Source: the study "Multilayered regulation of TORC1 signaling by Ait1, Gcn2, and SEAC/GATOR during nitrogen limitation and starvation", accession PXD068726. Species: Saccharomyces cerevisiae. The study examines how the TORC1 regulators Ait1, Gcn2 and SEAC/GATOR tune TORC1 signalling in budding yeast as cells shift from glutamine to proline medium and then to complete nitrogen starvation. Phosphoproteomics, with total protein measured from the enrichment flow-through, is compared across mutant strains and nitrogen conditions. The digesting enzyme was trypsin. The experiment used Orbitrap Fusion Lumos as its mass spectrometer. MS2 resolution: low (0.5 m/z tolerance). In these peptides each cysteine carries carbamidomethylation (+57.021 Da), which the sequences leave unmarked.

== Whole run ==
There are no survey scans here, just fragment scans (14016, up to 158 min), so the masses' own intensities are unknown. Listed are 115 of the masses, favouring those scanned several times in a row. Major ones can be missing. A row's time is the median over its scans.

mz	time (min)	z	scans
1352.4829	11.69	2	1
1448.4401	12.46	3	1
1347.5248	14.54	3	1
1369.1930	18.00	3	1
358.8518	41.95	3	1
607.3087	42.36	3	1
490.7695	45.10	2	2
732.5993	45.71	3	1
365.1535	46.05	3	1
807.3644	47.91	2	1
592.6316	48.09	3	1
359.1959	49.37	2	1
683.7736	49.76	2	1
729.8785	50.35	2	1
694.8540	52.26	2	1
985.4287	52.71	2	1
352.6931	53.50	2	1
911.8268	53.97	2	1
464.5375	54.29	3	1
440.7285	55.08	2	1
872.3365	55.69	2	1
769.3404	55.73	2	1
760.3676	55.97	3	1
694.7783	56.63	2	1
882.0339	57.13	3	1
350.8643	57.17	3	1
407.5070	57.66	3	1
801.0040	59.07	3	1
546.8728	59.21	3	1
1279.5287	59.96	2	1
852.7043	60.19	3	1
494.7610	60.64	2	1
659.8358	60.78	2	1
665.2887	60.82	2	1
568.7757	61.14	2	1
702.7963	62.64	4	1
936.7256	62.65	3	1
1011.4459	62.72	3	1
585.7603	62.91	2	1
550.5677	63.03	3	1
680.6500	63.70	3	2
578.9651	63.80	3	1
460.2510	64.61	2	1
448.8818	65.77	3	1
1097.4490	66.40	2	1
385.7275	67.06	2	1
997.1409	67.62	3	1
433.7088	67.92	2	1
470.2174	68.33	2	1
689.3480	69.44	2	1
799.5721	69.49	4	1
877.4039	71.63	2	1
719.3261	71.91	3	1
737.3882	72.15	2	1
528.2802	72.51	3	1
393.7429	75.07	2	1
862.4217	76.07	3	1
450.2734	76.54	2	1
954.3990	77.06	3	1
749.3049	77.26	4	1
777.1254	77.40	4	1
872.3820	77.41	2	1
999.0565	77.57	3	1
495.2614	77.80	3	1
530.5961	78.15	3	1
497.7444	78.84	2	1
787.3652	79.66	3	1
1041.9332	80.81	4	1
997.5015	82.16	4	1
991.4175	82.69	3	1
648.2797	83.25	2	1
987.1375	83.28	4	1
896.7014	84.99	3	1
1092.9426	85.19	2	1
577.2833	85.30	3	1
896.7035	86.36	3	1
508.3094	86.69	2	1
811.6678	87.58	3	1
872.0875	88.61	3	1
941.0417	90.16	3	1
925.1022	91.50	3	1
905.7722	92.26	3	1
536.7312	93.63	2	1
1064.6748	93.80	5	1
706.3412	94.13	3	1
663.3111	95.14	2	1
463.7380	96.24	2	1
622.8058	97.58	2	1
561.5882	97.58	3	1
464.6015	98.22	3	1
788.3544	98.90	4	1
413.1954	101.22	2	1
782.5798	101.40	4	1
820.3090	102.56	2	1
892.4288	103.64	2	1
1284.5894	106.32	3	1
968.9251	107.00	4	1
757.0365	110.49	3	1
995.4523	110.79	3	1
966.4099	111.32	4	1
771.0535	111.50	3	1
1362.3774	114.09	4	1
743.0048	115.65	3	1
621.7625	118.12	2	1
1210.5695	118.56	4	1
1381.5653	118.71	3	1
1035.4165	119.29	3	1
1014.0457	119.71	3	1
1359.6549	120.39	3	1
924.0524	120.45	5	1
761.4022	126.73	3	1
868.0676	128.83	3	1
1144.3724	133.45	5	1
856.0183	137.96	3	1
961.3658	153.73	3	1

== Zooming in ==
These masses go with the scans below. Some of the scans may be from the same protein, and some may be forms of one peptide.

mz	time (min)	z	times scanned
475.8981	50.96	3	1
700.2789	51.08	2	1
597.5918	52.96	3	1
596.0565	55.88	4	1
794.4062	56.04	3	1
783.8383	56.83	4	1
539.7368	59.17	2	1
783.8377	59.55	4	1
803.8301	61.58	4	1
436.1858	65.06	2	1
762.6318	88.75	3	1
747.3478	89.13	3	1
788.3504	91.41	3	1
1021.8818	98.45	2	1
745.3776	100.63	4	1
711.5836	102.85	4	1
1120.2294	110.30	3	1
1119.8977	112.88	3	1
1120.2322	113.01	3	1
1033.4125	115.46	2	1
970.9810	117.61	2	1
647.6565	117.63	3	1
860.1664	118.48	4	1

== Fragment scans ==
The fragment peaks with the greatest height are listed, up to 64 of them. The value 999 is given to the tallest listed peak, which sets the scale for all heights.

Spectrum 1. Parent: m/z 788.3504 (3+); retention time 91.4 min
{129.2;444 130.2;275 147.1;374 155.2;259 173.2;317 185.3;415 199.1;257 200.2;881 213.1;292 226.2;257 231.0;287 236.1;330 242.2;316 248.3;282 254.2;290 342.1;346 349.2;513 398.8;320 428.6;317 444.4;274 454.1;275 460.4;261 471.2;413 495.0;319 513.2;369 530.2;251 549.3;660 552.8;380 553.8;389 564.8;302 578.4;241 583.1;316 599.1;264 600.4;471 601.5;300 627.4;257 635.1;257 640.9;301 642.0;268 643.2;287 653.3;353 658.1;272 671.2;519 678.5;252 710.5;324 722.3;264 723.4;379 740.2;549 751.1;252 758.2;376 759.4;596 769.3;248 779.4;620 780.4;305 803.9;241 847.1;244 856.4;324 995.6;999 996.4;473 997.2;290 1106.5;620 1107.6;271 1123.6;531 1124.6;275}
Peak identities: y1+ = 147.1; y2+ = 248.3; y3+ = 349.2; y5+ = 549.3; y6+ = 678.5; y7+ = 779.4; y9+ = 995.6; y10+ = 1123.6; b7+ = 769.3; b8+ = 856.4; b4-H3PO4+ = 342.1; b5-H3PO4+ = 471.2; y7+ isotope = 780.4; y9+ isotope = 996.4; y10+ isotope = 1124.6
Sequences that fit:
- S[Phospho]GSQEEASPSSIQSETETVTTK 0.45
- SGS[Phospho]QEEASPSSIQSETETVTTK 0.45
- SGSQEEAS[Phospho]PSSIQSETETVTTK 0.05
The fragments leave the site open.
Source protein: Ino eighty subunit 1 (IES1, P43579)

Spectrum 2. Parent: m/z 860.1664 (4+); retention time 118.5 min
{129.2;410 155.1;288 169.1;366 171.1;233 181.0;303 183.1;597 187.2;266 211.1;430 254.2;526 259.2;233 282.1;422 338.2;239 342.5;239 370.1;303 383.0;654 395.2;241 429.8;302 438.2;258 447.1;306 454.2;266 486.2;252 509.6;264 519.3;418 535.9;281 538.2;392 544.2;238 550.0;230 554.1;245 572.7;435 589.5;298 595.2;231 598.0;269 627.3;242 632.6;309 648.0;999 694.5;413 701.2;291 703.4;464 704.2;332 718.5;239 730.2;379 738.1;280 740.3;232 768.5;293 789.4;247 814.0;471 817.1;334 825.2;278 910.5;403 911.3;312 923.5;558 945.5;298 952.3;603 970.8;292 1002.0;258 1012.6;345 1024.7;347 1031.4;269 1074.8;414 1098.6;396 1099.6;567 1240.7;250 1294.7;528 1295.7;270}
Peak identities: no ion series assigned
Sequences that fit: not identified

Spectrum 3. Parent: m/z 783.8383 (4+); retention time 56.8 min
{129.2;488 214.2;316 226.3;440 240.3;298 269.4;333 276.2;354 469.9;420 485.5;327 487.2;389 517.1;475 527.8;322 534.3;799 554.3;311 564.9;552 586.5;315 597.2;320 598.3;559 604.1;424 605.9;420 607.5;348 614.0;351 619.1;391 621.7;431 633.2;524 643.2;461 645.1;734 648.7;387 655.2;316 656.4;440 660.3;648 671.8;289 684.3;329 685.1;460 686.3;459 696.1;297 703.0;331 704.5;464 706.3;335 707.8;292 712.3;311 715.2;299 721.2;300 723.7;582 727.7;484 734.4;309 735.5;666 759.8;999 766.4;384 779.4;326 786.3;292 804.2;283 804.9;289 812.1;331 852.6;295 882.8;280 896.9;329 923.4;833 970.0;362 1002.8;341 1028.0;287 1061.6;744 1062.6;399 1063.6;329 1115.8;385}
Peak identities: y2+ = 276.2; y4+ = 534.3; y5+ = 633.2; y6+ = 734.4; y14++ = 852.6; y18+++ = 712.3; b2+ = 226.3; b11++ = 564.9; b14++ = 715.2; b18++ = 923.4; y9-H3PO4+ = 1061.6; p-H3PO4++++ = 759.8; p-H2O++++ = 779.4; y9-H3PO4+ isotope = 1062.6
Sequences that fit:
- KPSIGGDKSEEDGEGEDDKS[Phospho]EETVEETR 0.70
- KPSIGGDKSEEDGEGEDDKSEET[Phospho]VEETR 0.10
- KPSIGGDKS[Phospho]EEDGEGEDDKSEETVEETR 0.10
The fragments leave the site open.
Source protein: Ino eighty subunit 1 (IES1, P43579)

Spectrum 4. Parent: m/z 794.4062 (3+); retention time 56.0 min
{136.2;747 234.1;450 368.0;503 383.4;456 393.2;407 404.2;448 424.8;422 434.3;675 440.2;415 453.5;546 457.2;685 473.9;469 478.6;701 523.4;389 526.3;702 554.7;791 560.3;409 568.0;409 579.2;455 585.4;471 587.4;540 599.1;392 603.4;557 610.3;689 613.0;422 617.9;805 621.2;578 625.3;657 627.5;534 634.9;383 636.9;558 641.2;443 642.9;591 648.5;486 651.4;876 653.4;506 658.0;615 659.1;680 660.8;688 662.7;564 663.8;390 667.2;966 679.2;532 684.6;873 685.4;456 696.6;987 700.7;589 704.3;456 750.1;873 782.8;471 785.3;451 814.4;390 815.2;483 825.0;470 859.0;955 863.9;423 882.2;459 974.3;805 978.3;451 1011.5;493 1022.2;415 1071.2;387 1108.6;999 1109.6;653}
Peak identities: y4+ = 457.2; y6+ = 684.6; y9+ = 1011.5; y10+ = 1108.6; y6+ isotope = 685.4; y10+ isotope = 1109.6
Sequences that fit:
- KKPESSSNNVSDPNNVNIGPQR 0.60
Source protein: Nitrogen permease reactivator protein (NPR1, P22211), if the peptide is right

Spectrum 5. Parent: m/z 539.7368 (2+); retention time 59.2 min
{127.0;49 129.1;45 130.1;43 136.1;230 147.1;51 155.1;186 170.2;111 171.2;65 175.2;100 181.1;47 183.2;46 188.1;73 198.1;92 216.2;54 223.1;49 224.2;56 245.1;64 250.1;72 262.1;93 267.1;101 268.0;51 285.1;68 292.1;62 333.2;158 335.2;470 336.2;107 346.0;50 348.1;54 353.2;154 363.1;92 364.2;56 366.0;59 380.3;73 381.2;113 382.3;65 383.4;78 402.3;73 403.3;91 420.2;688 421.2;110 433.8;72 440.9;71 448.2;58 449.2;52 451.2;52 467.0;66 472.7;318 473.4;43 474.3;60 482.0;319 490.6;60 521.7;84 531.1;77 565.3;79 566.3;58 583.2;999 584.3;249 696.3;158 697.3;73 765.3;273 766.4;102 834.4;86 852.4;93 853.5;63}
Peak identities: y1+ = 175.2; y2+ = 262.1; y3+ = 333.2; y4+ = 420.2; y5+ = 583.2; y6+ = 696.3; b2+ = 216.2; y2-NH3+ = 245.1; y4-H2O+ = 402.3; y5-H2O+ = 565.3; y7-H3PO4+ = 765.3; y8-H3PO4+ = 852.4; b2-H2O+ = 198.1; b3-H3PO4+ = 285.1; b3-NH3+ = 366.0; a2+ = 188.1; imm Y = 136.1; y4+ isotope = 421.2; y5+ isotope = 584.3; y6+ isotope = 697.3; y7-H3PO4+ isotope = 766.4; y8-H3PO4+ isotope = 853.5
Sequences that fit:
- QSS[Phospho]IYSASR 0.75
- QS[Phospho]SIYSASR 0.25
The fragments leave the site open.
Source protein: Nitrogen permease reactivator protein (NPR1, P22211)

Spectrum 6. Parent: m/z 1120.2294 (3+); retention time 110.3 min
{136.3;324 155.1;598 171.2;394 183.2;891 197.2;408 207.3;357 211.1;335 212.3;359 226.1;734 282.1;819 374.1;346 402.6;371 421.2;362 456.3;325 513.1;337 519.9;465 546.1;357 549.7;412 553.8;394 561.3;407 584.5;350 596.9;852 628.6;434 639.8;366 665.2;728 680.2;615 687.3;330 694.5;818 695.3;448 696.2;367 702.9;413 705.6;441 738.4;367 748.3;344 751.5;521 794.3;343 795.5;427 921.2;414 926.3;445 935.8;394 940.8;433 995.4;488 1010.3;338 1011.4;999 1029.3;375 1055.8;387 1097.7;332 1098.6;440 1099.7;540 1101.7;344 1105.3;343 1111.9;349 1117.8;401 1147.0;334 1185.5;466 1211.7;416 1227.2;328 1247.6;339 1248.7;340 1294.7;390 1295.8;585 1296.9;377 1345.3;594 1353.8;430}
Peak identities: y6+ = 694.5; y7+ = 795.5; y9+ = 1011.4; y10+ = 1098.6; y12+ = 1294.7; y26++ = 1353.8
Sequences that fit:
- ATTPIAPGVESASQSISSTPT[Phospho]PVSTDTPLHTVK as its M+1 isotope 0.25
- ATTPIAPGVESASQSISST[Phospho]PTPVSTDTPLHTVK as its M+1 isotope 0.15
- ATTPIAPGVESASQSISS[Phospho]TPTPVSTDTPLHTVK as its M+1 isotope 0.05
The fragments leave the site open.
Source protein: General negative regulator of transcription subunit 5 (NOT5, Q12514), if the peptide is right

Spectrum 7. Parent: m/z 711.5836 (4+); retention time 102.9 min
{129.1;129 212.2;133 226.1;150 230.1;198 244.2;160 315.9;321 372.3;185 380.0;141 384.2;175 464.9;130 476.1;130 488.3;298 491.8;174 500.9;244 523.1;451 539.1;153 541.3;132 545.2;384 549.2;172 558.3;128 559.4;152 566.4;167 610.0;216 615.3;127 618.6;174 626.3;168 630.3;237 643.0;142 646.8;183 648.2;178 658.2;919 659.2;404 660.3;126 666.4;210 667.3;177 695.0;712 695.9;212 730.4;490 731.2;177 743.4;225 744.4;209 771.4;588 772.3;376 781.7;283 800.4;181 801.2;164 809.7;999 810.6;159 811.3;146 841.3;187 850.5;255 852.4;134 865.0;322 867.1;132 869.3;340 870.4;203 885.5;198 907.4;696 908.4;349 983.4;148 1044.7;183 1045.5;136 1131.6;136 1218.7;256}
Peak identities: y4+ = 488.3; y5+ = 559.4; y8+ = 850.5; y9+ = 907.4; y10++ = 523.1; y11+ = 1131.6; y11++ = 566.4; y12+ = 1218.7; y12++ = 610.0; y13++ = 666.4; y14++ = 695.0; y15++ = 730.4; y17++ = 809.7; b4+ = 476.1; b7+ = 869.3; b8+ = 983.4; b5-H3PO4+ = 545.2; b5-NH3+ = 626.3; b6-H3PO4+ = 658.2; b7-H3PO4+ = 771.4; b8-H3PO4+ = 885.5; b9-H3PO4++ = 500.9; a2+ = 244.2; y21++ or y10+ = 1044.7; b6-H3PO4+ isotope = 659.2; b7-H3PO4+ isotope = 772.3; b7+ isotope = 870.4; y9+ isotope = 908.4
Sequences that fit:
- DRFGS[Phospho]LINDQGTAGLSSHGGSFAAQNR 0.99
Source protein: Nitrogen permease reactivator protein (NPR1, P22211)

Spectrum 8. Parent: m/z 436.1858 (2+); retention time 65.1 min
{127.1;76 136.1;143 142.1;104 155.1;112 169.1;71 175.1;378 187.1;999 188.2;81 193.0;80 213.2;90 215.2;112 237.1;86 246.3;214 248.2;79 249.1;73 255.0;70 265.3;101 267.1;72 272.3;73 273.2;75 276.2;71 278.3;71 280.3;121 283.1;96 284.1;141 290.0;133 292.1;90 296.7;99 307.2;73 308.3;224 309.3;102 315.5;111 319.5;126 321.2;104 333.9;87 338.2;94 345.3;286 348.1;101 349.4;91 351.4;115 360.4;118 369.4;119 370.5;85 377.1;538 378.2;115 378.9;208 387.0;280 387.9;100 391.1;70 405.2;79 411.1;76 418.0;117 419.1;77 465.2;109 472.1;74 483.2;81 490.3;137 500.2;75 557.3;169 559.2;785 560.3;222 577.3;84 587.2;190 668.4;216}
Peak identities: y1+ = 175.1; y2+ = 290.0; y3+ = 377.1; y4+ = 490.3; b2+ = 215.2; y2-NH3+ = 273.2; y4-H2O+ = 472.1; y5-H3PO4+ = 559.2; b3-H3PO4+ = 284.1; a2+ = 187.1; y3+ isotope = 378.2; y5-H3PO4+ isotope = 560.3
Sequences that fit:
- DVS[Phospho]ISDR 0.95
Source protein: General negative regulator of transcription subunit 5 (NOT5, Q12514)

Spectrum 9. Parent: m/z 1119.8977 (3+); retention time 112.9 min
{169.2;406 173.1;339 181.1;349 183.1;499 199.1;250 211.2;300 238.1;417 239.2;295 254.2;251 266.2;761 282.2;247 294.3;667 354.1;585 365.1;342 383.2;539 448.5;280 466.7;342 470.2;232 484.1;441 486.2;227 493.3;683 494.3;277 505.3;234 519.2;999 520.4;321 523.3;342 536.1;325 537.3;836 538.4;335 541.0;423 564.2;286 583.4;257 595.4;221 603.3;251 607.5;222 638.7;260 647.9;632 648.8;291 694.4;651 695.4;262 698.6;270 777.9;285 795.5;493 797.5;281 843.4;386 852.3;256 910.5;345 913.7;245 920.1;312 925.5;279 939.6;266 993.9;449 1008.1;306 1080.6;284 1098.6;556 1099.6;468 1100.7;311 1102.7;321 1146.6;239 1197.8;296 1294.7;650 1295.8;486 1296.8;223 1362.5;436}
Peak identities: y6+ = 694.4; y7+ = 795.5; y8+ = 910.5; y10+ = 1098.6; y11+ = 1197.8; y12+ = 1294.7; y12++ = 647.9; y13++ = 698.6; y15++ = 797.5; y27++ = 1362.5; b2+ = 173.1; b3+ = 354.1; b5+ = 564.2; y10-H2O+ = 1080.6; b6-H3PO4+ = 537.3; b6-H3PO4+ isotope = 538.4; y6+ isotope = 695.4; y10+ isotope = 1099.6; y12+ isotope = 1295.8
Sequences that fit:
- ATT[Phospho]PIAPGVESASQSISSTPTPVSTDTPLHTVK 0.45
- ATTPIAPGVESASQSISS[Phospho]TPTPVSTDTPLHTVK 0.10
- ATTPIAPGVESASQSISST[Phospho]PTPVSTDTPLHTVK 0.05
- ATTPIAPGVESASQSIS[Phospho]STPTPVSTDTPLHTVK 0.05
The fragments leave the site open.
Source protein: General negative regulator of transcription subunit 5 (NOT5, Q12514), if the peptide is right

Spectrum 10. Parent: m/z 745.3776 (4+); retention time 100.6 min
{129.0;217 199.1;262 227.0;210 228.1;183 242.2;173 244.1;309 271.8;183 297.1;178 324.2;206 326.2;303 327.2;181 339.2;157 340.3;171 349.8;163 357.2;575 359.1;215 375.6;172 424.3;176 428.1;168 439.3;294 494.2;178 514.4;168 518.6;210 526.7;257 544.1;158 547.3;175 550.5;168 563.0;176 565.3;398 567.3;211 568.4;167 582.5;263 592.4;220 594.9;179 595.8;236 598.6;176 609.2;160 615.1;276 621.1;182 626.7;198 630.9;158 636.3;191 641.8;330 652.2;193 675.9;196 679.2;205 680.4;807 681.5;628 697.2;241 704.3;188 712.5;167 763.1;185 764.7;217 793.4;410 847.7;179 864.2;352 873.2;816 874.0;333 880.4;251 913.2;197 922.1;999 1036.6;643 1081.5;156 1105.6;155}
Peak identities: y3+ = 359.1; y9+ = 1105.6; y16++ = 922.1; b2+ = 242.2; b3+ = 357.2; b5+ = 567.3; b6+ = 680.4; b7+ = 793.4; b9+ = 1036.6; y2-H2O+ = 244.1; y4-H3PO4+ = 428.1; y5-H3PO4+ = 565.3; b3-H2O+ = 339.2; y15++ or y16-H3PO4++ = 873.2
Sequences that fit:
- KIDPIIIQDVPTTGHEDELTVHS[Phospho]PDK as its M+1 isotope 0.95
Source protein: Inner kinetochore subunit CNN1 (CNN1, P43618)

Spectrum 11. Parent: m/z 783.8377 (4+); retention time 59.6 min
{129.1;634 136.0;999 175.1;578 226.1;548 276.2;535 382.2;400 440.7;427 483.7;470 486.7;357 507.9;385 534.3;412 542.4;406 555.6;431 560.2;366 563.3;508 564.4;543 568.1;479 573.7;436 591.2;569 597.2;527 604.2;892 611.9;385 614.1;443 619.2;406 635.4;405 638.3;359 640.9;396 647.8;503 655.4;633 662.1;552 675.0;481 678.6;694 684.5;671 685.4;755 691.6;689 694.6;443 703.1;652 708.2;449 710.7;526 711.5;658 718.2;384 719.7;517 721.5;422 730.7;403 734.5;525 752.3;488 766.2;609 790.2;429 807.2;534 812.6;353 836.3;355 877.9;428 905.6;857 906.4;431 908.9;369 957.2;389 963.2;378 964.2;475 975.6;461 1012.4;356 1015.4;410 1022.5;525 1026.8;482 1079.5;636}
Peak identities: y1+ = 175.1; y2+ = 276.2; y4+ = 534.3; y6+ = 734.5; y14++ = 812.6; y16++ = 905.6; b7+ = 655.4; y9+ or b10+ = 1079.5
Sequences that fit:
- KPSIGGDKS[Phospho]EEDGEGEDDKSEETVEETR 0.75
- KPS[Phospho]IGGDKSEEDGEGEDDKSEETVEETR 0.20
The fragments leave the site open.
Source protein: Ino eighty subunit 1 (IES1, P43579)

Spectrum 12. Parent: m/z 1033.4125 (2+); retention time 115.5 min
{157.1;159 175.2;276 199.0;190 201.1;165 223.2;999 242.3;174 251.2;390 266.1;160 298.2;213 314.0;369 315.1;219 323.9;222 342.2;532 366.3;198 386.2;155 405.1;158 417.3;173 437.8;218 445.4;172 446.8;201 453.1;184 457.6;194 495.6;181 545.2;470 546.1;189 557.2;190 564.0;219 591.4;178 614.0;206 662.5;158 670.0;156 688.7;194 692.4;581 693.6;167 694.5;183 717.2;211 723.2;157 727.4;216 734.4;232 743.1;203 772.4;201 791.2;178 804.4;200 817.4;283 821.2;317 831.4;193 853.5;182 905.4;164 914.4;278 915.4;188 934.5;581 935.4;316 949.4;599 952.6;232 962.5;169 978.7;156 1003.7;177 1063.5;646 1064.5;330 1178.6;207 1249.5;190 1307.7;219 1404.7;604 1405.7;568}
Peak identities: y1+ = 175.2; y3+ = 417.3; y5+ = 545.2; y6+ = 692.4; y7+ = 821.2; y8+ = 934.5; y9+ = 1063.5; y10+ = 1178.6; y11+ = 1307.7; y12+ = 1404.7; b2+ = 251.2; b3+ = 366.3; y1-H2O+ = 157.1; y7-NH3+ = 804.4; b8-H3PO4+ = 905.4; a2+ = 223.2; y5+ isotope = 546.1; y6+ isotope = 693.6; y8+ isotope = 935.4; y9+ isotope = 1064.5; y12+ isotope = 1405.7
Sequences that fit:
- SYDT[Phospho]DPEDELEFGANQR 0.95
- S[Phospho]YDTDPEDELEFGANQR 0.05
The fragments leave the site open.
Source protein: Ino eighty subunit 1 (IES1, P43579)

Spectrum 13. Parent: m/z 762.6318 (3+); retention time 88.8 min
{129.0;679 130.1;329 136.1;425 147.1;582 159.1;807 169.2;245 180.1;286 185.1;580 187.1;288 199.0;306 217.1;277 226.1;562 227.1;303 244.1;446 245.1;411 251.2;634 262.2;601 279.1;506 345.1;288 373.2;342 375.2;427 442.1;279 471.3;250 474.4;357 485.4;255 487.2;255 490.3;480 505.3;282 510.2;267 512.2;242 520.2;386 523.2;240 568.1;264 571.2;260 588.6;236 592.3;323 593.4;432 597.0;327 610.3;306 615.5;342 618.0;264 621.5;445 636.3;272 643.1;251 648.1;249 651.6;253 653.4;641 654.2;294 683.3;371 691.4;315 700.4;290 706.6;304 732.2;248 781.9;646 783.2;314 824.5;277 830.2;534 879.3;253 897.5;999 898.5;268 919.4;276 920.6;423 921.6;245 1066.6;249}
Peak identities: y1+ = 147.1; y2+ = 262.2; y3+ = 375.2; y4+ = 490.3; y5+ = 653.4; y7+ = 897.5; b2+ = 244.1; b3+ = 373.2; b3++ = 187.1; b4+ = 520.2; b5+ = 621.5; b8++ = 487.2; y1-H2O+ = 129.0; y5-NH3+ = 636.3; y7-H2O+ = 879.3; y14-H2O++ = 824.5; a3+ = 345.1; imm Y = 136.1; y5+ isotope = 654.2; y7+ isotope = 898.5
Sequences that fit:
- DKEFTGS[Phospho]QDDGEDEYDLDK 0.75
- DKEFT[Phospho]GSQDDGEDEYDLDK 0.25
The fragments leave the site open.
Source protein: M-phase phosphoprotein 6 homolog (MPP6, P53725)

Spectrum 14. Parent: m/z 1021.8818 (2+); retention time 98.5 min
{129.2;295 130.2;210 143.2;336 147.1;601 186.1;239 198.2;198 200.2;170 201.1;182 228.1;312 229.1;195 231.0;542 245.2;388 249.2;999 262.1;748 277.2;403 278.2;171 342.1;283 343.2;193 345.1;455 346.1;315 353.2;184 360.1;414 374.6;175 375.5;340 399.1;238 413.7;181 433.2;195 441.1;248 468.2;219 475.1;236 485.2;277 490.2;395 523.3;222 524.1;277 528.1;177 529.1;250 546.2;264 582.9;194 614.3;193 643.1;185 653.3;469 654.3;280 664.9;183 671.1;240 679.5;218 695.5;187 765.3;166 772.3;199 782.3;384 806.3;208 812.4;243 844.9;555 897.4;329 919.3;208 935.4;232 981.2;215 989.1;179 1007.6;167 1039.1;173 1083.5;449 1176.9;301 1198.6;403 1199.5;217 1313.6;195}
Peak identities: y1+ = 147.1; y2+ = 262.1; y4+ = 490.2; y5+ = 653.3; y6+ = 782.3; y7+ = 897.4; y9+ = 1083.5; y10+ = 1198.6; y11+ = 1313.6; b2+ = 277.2; y6-NH3+ = 765.3; b3-H2O+ = 360.1; b9-H3PO4+ = 919.3; a2+ = 249.2; y10+ isotope = 1199.5
Sequences that fit:
- EFTGS[Phospho]QDDGEDEYDLDK 0.55
- EFT[Phospho]GSQDDGEDEYDLDK 0.40
The fragments leave the site open.
Source protein: M-phase phosphoprotein 6 homolog (MPP6, P53725)

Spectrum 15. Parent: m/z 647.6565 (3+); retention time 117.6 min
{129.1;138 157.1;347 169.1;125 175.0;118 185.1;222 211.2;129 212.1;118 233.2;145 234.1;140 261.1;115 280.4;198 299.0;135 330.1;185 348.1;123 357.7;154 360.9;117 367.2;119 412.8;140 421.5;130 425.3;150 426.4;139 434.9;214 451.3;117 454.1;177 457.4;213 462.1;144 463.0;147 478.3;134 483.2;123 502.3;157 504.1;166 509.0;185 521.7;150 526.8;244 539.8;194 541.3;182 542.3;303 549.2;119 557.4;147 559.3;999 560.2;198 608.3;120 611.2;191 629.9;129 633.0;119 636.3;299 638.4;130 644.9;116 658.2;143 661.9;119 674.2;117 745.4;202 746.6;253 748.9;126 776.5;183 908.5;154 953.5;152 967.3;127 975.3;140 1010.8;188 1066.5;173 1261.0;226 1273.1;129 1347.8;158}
Peak identities: y2+ = 261.1; y3+ = 348.1; y4+ = 462.1; y5+ = 559.3; y5++ = 280.4; y6+ = 658.2; y7+ = 745.4; y8+ = 908.5; b2+ = 185.1; y1-H2O+ = 129.1; y5-H2O+ = 541.3; y5-NH3+ = 542.3; a2+ = 157.1; y3-H2O+ or y6++ = 330.1; y5+ isotope = 560.2
Sequences that fit:
- AIPS[Phospho]LSSSIPYSVPNSNK 0.30
- AIPSLS[Phospho]SSIPYSVPNSNK 0.30
- AIPSLSSS[Phospho]IPYSVPNSNK 0.25
- AIPSLSS[Phospho]SIPYSVPNSNK 0.10
The fragments leave the site open.
Source protein: Nitrogen permease reactivator protein (NPR1, P22211)

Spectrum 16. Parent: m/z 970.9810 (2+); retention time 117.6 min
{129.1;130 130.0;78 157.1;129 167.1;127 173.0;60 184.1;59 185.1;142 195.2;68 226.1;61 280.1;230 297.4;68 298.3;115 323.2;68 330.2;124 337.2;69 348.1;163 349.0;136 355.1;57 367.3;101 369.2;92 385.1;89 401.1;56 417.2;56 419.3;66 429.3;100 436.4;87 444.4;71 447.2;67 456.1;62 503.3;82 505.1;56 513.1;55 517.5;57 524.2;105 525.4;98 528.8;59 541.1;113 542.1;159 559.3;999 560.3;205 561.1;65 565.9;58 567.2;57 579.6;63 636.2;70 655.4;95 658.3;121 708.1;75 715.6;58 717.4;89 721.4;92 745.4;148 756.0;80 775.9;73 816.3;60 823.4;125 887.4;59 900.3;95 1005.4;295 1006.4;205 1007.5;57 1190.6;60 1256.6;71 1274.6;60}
Peak identities: y3+ = 348.1; y5+ = 559.3; y6+ = 658.3; y7+ = 745.4; y9+ = 1005.4; y9++ = 503.3; b2+ = 185.1; b4+ = 369.2; b8+ = 823.4; y1-H2O+ = 129.1; y3-H2O+ = 330.2; y5-NH3+ = 542.1; y12-H3PO4+ = 1274.6; y13-H2O++ = 721.4; b2-H2O+ = 167.1; a2+ = 157.1; y5+ isotope = 560.3; y9+ isotope = 1006.4
Sequences that fit:
- AIPSLSSS[Phospho]IPYSVPNSNK 0.40
- AIPSLSS[Phospho]SIPYSVPNSNK 0.35
- AIPSLS[Phospho]SSIPYSVPNSNK 0.20
The fragments leave the site open.
Source protein: Nitrogen permease reactivator protein (NPR1, P22211)

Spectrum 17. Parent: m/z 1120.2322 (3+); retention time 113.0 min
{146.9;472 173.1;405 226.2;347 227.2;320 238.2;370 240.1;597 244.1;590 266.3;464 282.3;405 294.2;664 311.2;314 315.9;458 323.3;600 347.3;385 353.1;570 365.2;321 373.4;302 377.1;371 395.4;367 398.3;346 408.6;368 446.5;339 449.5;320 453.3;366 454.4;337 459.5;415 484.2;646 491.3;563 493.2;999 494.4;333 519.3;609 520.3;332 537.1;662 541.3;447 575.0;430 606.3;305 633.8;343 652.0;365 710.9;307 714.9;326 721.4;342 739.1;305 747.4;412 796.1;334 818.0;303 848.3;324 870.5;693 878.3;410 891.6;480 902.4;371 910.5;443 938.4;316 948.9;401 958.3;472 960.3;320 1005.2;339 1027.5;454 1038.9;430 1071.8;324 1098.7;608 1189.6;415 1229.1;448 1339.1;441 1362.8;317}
Peak identities: y1+ = 146.9; y3+ = 347.3; y8+ = 910.5; b2+ = 173.1; y4+ or b5+ = 484.2
Sequences that fit:
- ATTPIAPGVESASQSISSTPT[Phospho]PVSTDTPLHTVK as its M+1 isotope 0.25
- ATTPIAPGVESASQSISST[Phospho]PTPVSTDTPLHTVK as its M+1 isotope 0.15
- ATT[Phospho]PIAPGVESASQSISSTPTPVSTDTPLHTVK as its M+1 isotope 0.05
- ATTPIAPGVESASQSISS[Phospho]TPTPVSTDTPLHTVK as its M+1 isotope 0.05
The fragments leave the site open.
Source protein: General negative regulator of transcription subunit 5 (NOT5, Q12514), if the peptide is right

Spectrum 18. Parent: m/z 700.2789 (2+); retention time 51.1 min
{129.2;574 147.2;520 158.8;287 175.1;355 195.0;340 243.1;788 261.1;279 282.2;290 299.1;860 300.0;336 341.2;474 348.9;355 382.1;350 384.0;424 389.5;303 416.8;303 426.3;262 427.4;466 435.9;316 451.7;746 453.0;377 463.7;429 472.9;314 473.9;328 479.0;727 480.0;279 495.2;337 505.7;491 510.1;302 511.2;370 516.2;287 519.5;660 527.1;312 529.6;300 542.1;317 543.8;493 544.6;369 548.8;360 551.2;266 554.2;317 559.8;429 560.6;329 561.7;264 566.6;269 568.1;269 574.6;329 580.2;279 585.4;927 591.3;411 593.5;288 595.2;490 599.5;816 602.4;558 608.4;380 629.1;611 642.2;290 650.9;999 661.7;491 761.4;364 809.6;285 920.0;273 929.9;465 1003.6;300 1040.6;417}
Peak identities: y1+ = 147.2; y4+ = 519.5; y6+ = 761.4; y8+ = 1003.6; y9++ = 559.8; b2+ = 282.2; y1-H2O+ = 129.2; b3-H3PO4+ = 299.1; p-H3PO4++ = 650.9
Sequences that fit:
- S[Phospho]NDEINQNEEK 0.55
Source protein: tRNA (guanine(9)-N1)-methyltransferase (TRM10, Q12400), if the peptide is right

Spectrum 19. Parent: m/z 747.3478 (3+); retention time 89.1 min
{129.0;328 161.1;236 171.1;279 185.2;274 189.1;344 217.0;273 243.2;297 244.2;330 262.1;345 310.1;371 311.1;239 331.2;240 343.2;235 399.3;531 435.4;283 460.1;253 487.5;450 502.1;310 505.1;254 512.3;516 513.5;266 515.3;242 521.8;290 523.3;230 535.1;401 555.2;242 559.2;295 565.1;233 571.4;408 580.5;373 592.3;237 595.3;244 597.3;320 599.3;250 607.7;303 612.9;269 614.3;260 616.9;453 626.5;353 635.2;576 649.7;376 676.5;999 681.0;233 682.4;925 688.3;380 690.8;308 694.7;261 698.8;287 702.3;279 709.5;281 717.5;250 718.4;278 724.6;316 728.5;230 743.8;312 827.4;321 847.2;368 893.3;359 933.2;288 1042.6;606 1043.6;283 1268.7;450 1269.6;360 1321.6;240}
Peak identities: y2+ = 262.1; y3+ = 399.3; y4+ = 512.3; y7+ = 827.4; y9+ = 1042.6; y9++ = 521.8; y11+ = 1268.7; y11++ = 635.2; b2+ = 189.1; b10++ = 535.1; y12-H3PO4++ = 676.5; b2-H2O+ = 171.1; b14-H3PO4++ = 702.3; a2+ = 161.1; y9+ isotope = 1043.6; y11+ isotope = 1269.6
Sequences that fit:
- TSADTLTTT[Phospho]PESQSLDLHSR 0.70
- TSADT[Phospho]LTTTPESQSLDLHSR 0.10
- TSADTLT[Phospho]TTPESQSLDLHSR 0.05
The fragments leave the site open.
Source protein: Nitrogen permease reactivator protein (NPR1, P22211)

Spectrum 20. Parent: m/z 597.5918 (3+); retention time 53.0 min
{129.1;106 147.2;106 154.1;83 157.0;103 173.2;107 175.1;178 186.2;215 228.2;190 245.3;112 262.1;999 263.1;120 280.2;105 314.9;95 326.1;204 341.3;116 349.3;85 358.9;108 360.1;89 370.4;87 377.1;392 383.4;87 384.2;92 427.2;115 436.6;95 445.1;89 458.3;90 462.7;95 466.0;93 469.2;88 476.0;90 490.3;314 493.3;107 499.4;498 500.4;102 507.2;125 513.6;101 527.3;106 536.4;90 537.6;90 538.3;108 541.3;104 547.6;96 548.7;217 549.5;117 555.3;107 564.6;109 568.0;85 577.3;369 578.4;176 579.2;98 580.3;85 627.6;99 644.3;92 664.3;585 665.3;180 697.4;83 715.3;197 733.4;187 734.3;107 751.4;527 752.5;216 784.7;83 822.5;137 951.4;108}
Peak identities: y1+ = 175.1; y2+ = 262.1; y3+ = 377.1; y4+ = 490.3; y5+ = 577.3; y6+ = 664.3; y7+ = 751.4; y8+ = 822.5; y12++ = 627.6; b3+ = 326.1; b5+ = 538.3; b11++ = 564.6; b3-H3PO4+ = 228.2; b7-H3PO4+ = 697.4; b7-H3PO4++ = 349.3; y14++ or y7-H2O+ = 733.4; y5+ isotope = 578.4; y6+ isotope = 665.3; y7+ isotope = 752.5
Sequences that fit:
- SGT[Phospho]PDKESSASSSLDSR 0.60
- S[Phospho]GTPDKESSASSSLDSR 0.25
- SGTPDKES[Phospho]SASSSLDSR 0.05
- SGTPDKESS[Phospho]ASSSLDSR 0.05
The fragments leave the site open.
Source protein: Probable 26S proteasome subunit YTA6 (YTA6, P40328)

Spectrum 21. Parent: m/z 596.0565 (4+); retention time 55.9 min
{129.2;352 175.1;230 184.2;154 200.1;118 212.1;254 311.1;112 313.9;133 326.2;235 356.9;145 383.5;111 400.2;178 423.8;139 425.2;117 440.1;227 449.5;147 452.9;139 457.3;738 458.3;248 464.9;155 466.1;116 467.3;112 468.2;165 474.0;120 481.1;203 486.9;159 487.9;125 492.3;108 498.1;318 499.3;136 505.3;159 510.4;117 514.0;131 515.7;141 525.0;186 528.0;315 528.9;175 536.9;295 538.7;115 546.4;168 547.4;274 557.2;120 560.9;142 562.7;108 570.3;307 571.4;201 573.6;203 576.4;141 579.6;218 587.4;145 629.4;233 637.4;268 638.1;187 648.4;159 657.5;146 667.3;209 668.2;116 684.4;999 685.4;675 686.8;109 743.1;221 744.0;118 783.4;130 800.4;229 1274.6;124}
Peak identities: y1+ = 175.1; y3+ = 400.2; y4+ = 457.3; y6+ = 684.4; y7+ = 783.4; b2++ = 129.2; b9++ = 486.9; b12++ = 637.4; b14++ = 743.1; b15++ = 800.4; a3+ = 326.2; y5+ or b5+ = 570.3; y4+ isotope = 458.3
Sequences that fit:
- KKPESSSNNVSDPNNVNIGPQR 0.99
Source protein: Nitrogen permease reactivator protein (NPR1, P22211)

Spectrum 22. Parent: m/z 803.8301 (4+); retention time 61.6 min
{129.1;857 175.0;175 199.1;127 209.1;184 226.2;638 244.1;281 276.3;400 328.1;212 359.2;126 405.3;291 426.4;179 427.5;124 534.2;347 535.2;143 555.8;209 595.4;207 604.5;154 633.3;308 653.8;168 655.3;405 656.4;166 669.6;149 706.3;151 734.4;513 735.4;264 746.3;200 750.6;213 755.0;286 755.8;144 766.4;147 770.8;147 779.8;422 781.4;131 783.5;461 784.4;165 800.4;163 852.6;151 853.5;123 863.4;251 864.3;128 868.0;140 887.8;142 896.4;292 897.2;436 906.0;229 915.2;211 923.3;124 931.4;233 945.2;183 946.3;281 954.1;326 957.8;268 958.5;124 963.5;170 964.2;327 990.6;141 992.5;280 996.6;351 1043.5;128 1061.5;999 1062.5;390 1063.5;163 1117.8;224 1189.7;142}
Peak identities: y1+ = 175.0; y2+ = 276.3; y3+ = 405.3; y4+ = 534.2; y5+ = 633.3; y6+ = 734.4; y7+ = 863.4; y8+ = 992.5; y26+++ = 996.6; b2+ = 226.2; b4+ = 426.4; b7+ = 655.3; b7++ = 328.1; b8+ = 783.5; b17++ = 906.0; b18++ = 963.5; y10-H3PO4+ = 1189.7; y15-H3PO4++ = 868.0; y17-H3PO4++ = 954.1; b2-NH3+ = 209.1; b8-NH3+ = 766.4; b11-H3PO4++ = 555.8; b14-H2O++ = 746.3; y14++ or b9-H3PO4+ = 852.6; y9-H3PO4+ or b10-H2O+ = 1061.5; p-H3PO4++++ = 779.8; y4+ isotope = 535.2; b7+ isotope = 656.4; y6+ isotope = 735.4; b8+ isotope = 784.4; y7+ isotope = 864.3
Sequences that fit:
- KPSIGGDKS[Phospho]EEDGEGEDDKS[Phospho]EETVEETR 0.85
- KPS[Phospho]IGGDKSEEDGEGEDDKS[Phospho]EETVEETR 0.15
The fragments leave the site open.
Source protein: Ino eighty subunit 1 (IES1, P43579)

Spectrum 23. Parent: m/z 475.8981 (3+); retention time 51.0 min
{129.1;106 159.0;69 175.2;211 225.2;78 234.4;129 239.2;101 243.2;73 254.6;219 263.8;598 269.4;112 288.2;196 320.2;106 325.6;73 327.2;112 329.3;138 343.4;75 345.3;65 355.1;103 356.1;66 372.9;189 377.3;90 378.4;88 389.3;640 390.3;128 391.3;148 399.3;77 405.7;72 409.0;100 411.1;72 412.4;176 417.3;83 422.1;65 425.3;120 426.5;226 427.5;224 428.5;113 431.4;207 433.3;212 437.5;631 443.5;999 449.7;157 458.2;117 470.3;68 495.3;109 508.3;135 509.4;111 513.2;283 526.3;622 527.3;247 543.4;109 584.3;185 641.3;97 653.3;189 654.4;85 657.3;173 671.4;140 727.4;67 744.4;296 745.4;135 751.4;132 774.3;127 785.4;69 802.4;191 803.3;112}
Peak identities: y1+ = 175.2; y2+ = 288.2; y3+ = 389.3; y4+ = 526.3; y4++ = 263.8; y5+ = 657.3; y6+ = 744.4; y6++ = 372.9; y6-NH3+ = 727.4; y7-H2O++ = 399.3; b5-H3PO4+ = 513.2; b6-H3PO4+ = 584.3; b8-H3PO4+ = 802.4; b9-H3PO4++ = 470.3; a1+ = 129.1; p-H3PO4+++ = 443.5; y3+ isotope = 390.3; y4+ isotope = 527.3; y6+ isotope = 745.4; b8-H3PO4+ isotope = 803.3
Sequences that fit:
- RVSST[Phospho]ASMHTLR 0.55
- RVSS[Phospho]TASMHTLR 0.35
- RVS[Phospho]STASMHTLR 0.10
The fragments leave the site open.
Source protein: Serine/threonine-protein kinase TDA1 (TDA1, Q03533)

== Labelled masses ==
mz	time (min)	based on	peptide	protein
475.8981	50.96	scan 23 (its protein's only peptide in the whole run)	RVSST[Phospho]ASMHTLR (site uncertain)	TDA1 (rests on one peptide)
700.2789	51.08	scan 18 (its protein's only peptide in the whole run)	S[Phospho]NDEINQNEEK (uncertain)	TRM10, if the peptide is right (rests on one peptide)
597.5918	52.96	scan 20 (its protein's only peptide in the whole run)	SGT[Phospho]PDKESSASSSLDSR (site uncertain)	YTA6 (rests on one peptide)
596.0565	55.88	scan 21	KKPESSSNNVSDPNNVNIGPQR	NPR1
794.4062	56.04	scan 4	KKPESSSNNVSDPNNVNIGPQR (uncertain)	NPR1, if the peptide is right
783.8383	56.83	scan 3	KPSIGGDKSEEDGEGEDDKS[Phospho]EETVEETR (site uncertain)	IES1
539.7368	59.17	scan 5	QSS[Phospho]IYSASR (site uncertain)	NPR1
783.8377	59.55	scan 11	KPSIGGDKS[Phospho]EEDGEGEDDKSEETVEETR (site uncertain)	IES1
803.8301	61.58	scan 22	KPSIGGDKS[Phospho]EEDGEGEDDKS[Phospho]EETVEETR (site uncertain)	IES1
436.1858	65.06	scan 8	DVS[Phospho]ISDR	NOT5
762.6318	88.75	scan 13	DKEFTGS[Phospho]QDDGEDEYDLDK (site uncertain)	MPP6
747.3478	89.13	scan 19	TSADTLTTT[Phospho]PESQSLDLHSR (site uncertain)	NPR1
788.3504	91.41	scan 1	S[Phospho]GSQEEASPSSIQSETETVTTK (site uncertain)	IES1
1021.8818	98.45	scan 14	EFTGS[Phospho]QDDGEDEYDLDK (site uncertain)	MPP6
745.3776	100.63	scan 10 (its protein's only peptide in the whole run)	KIDPIIIQDVPTTGHEDELTVHS[Phospho]PDK as its M+1 isotope	CNN1 (rests on one peptide)
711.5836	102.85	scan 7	DRFGS[Phospho]LINDQGTAGLSSHGGSFAAQNR	NPR1
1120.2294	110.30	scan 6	ATTPIAPGVESASQSISSTPT[Phospho]PVSTDTPLHTVK as its M+1 isotope (only a guess)	NOT5, if the peptide is right
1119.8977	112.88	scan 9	ATT[Phospho]PIAPGVESASQSISSTPTPVSTDTPLHTVK (only a guess)	NOT5, if the peptide is right
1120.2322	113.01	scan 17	ATTPIAPGVESASQSISSTPT[Phospho]PVSTDTPLHTVK as its M+1 isotope (only a guess)	NOT5, if the peptide is right
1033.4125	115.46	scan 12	SYDT[Phospho]DPEDELEFGANQR (site uncertain)	IES1
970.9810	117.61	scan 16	AIPSLSSS[Phospho]IPYSVPNSNK (site uncertain)	NPR1
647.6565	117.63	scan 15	AIPS[Phospho]LSSSIPYSVPNSNK (site uncertain)	NPR1
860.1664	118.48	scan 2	unlabelled	-

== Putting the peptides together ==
- Scans 1, 3, 11, 12 and 22: 3 peptides of Ino eighty subunit 1 (IES1, P43579). These scans cover residues 34-55, 443-459 and 485-512 of its 692 residues.
- Scans 5, 7, 15, 16, 19 and 21: 5 peptides of Nitrogen permease reactivator protein (NPR1, P22211). These scans cover residues 23-42, 121-147, 162-179, 315-323 and 685-706 of its 790 residues. Scan 4 may belong here too.
- Scans 13 and 14: 2 peptides of M-phase phosphoprotein 6 homolog (MPP6, P53725). These scans cover residues 144-162 of its 186 residues.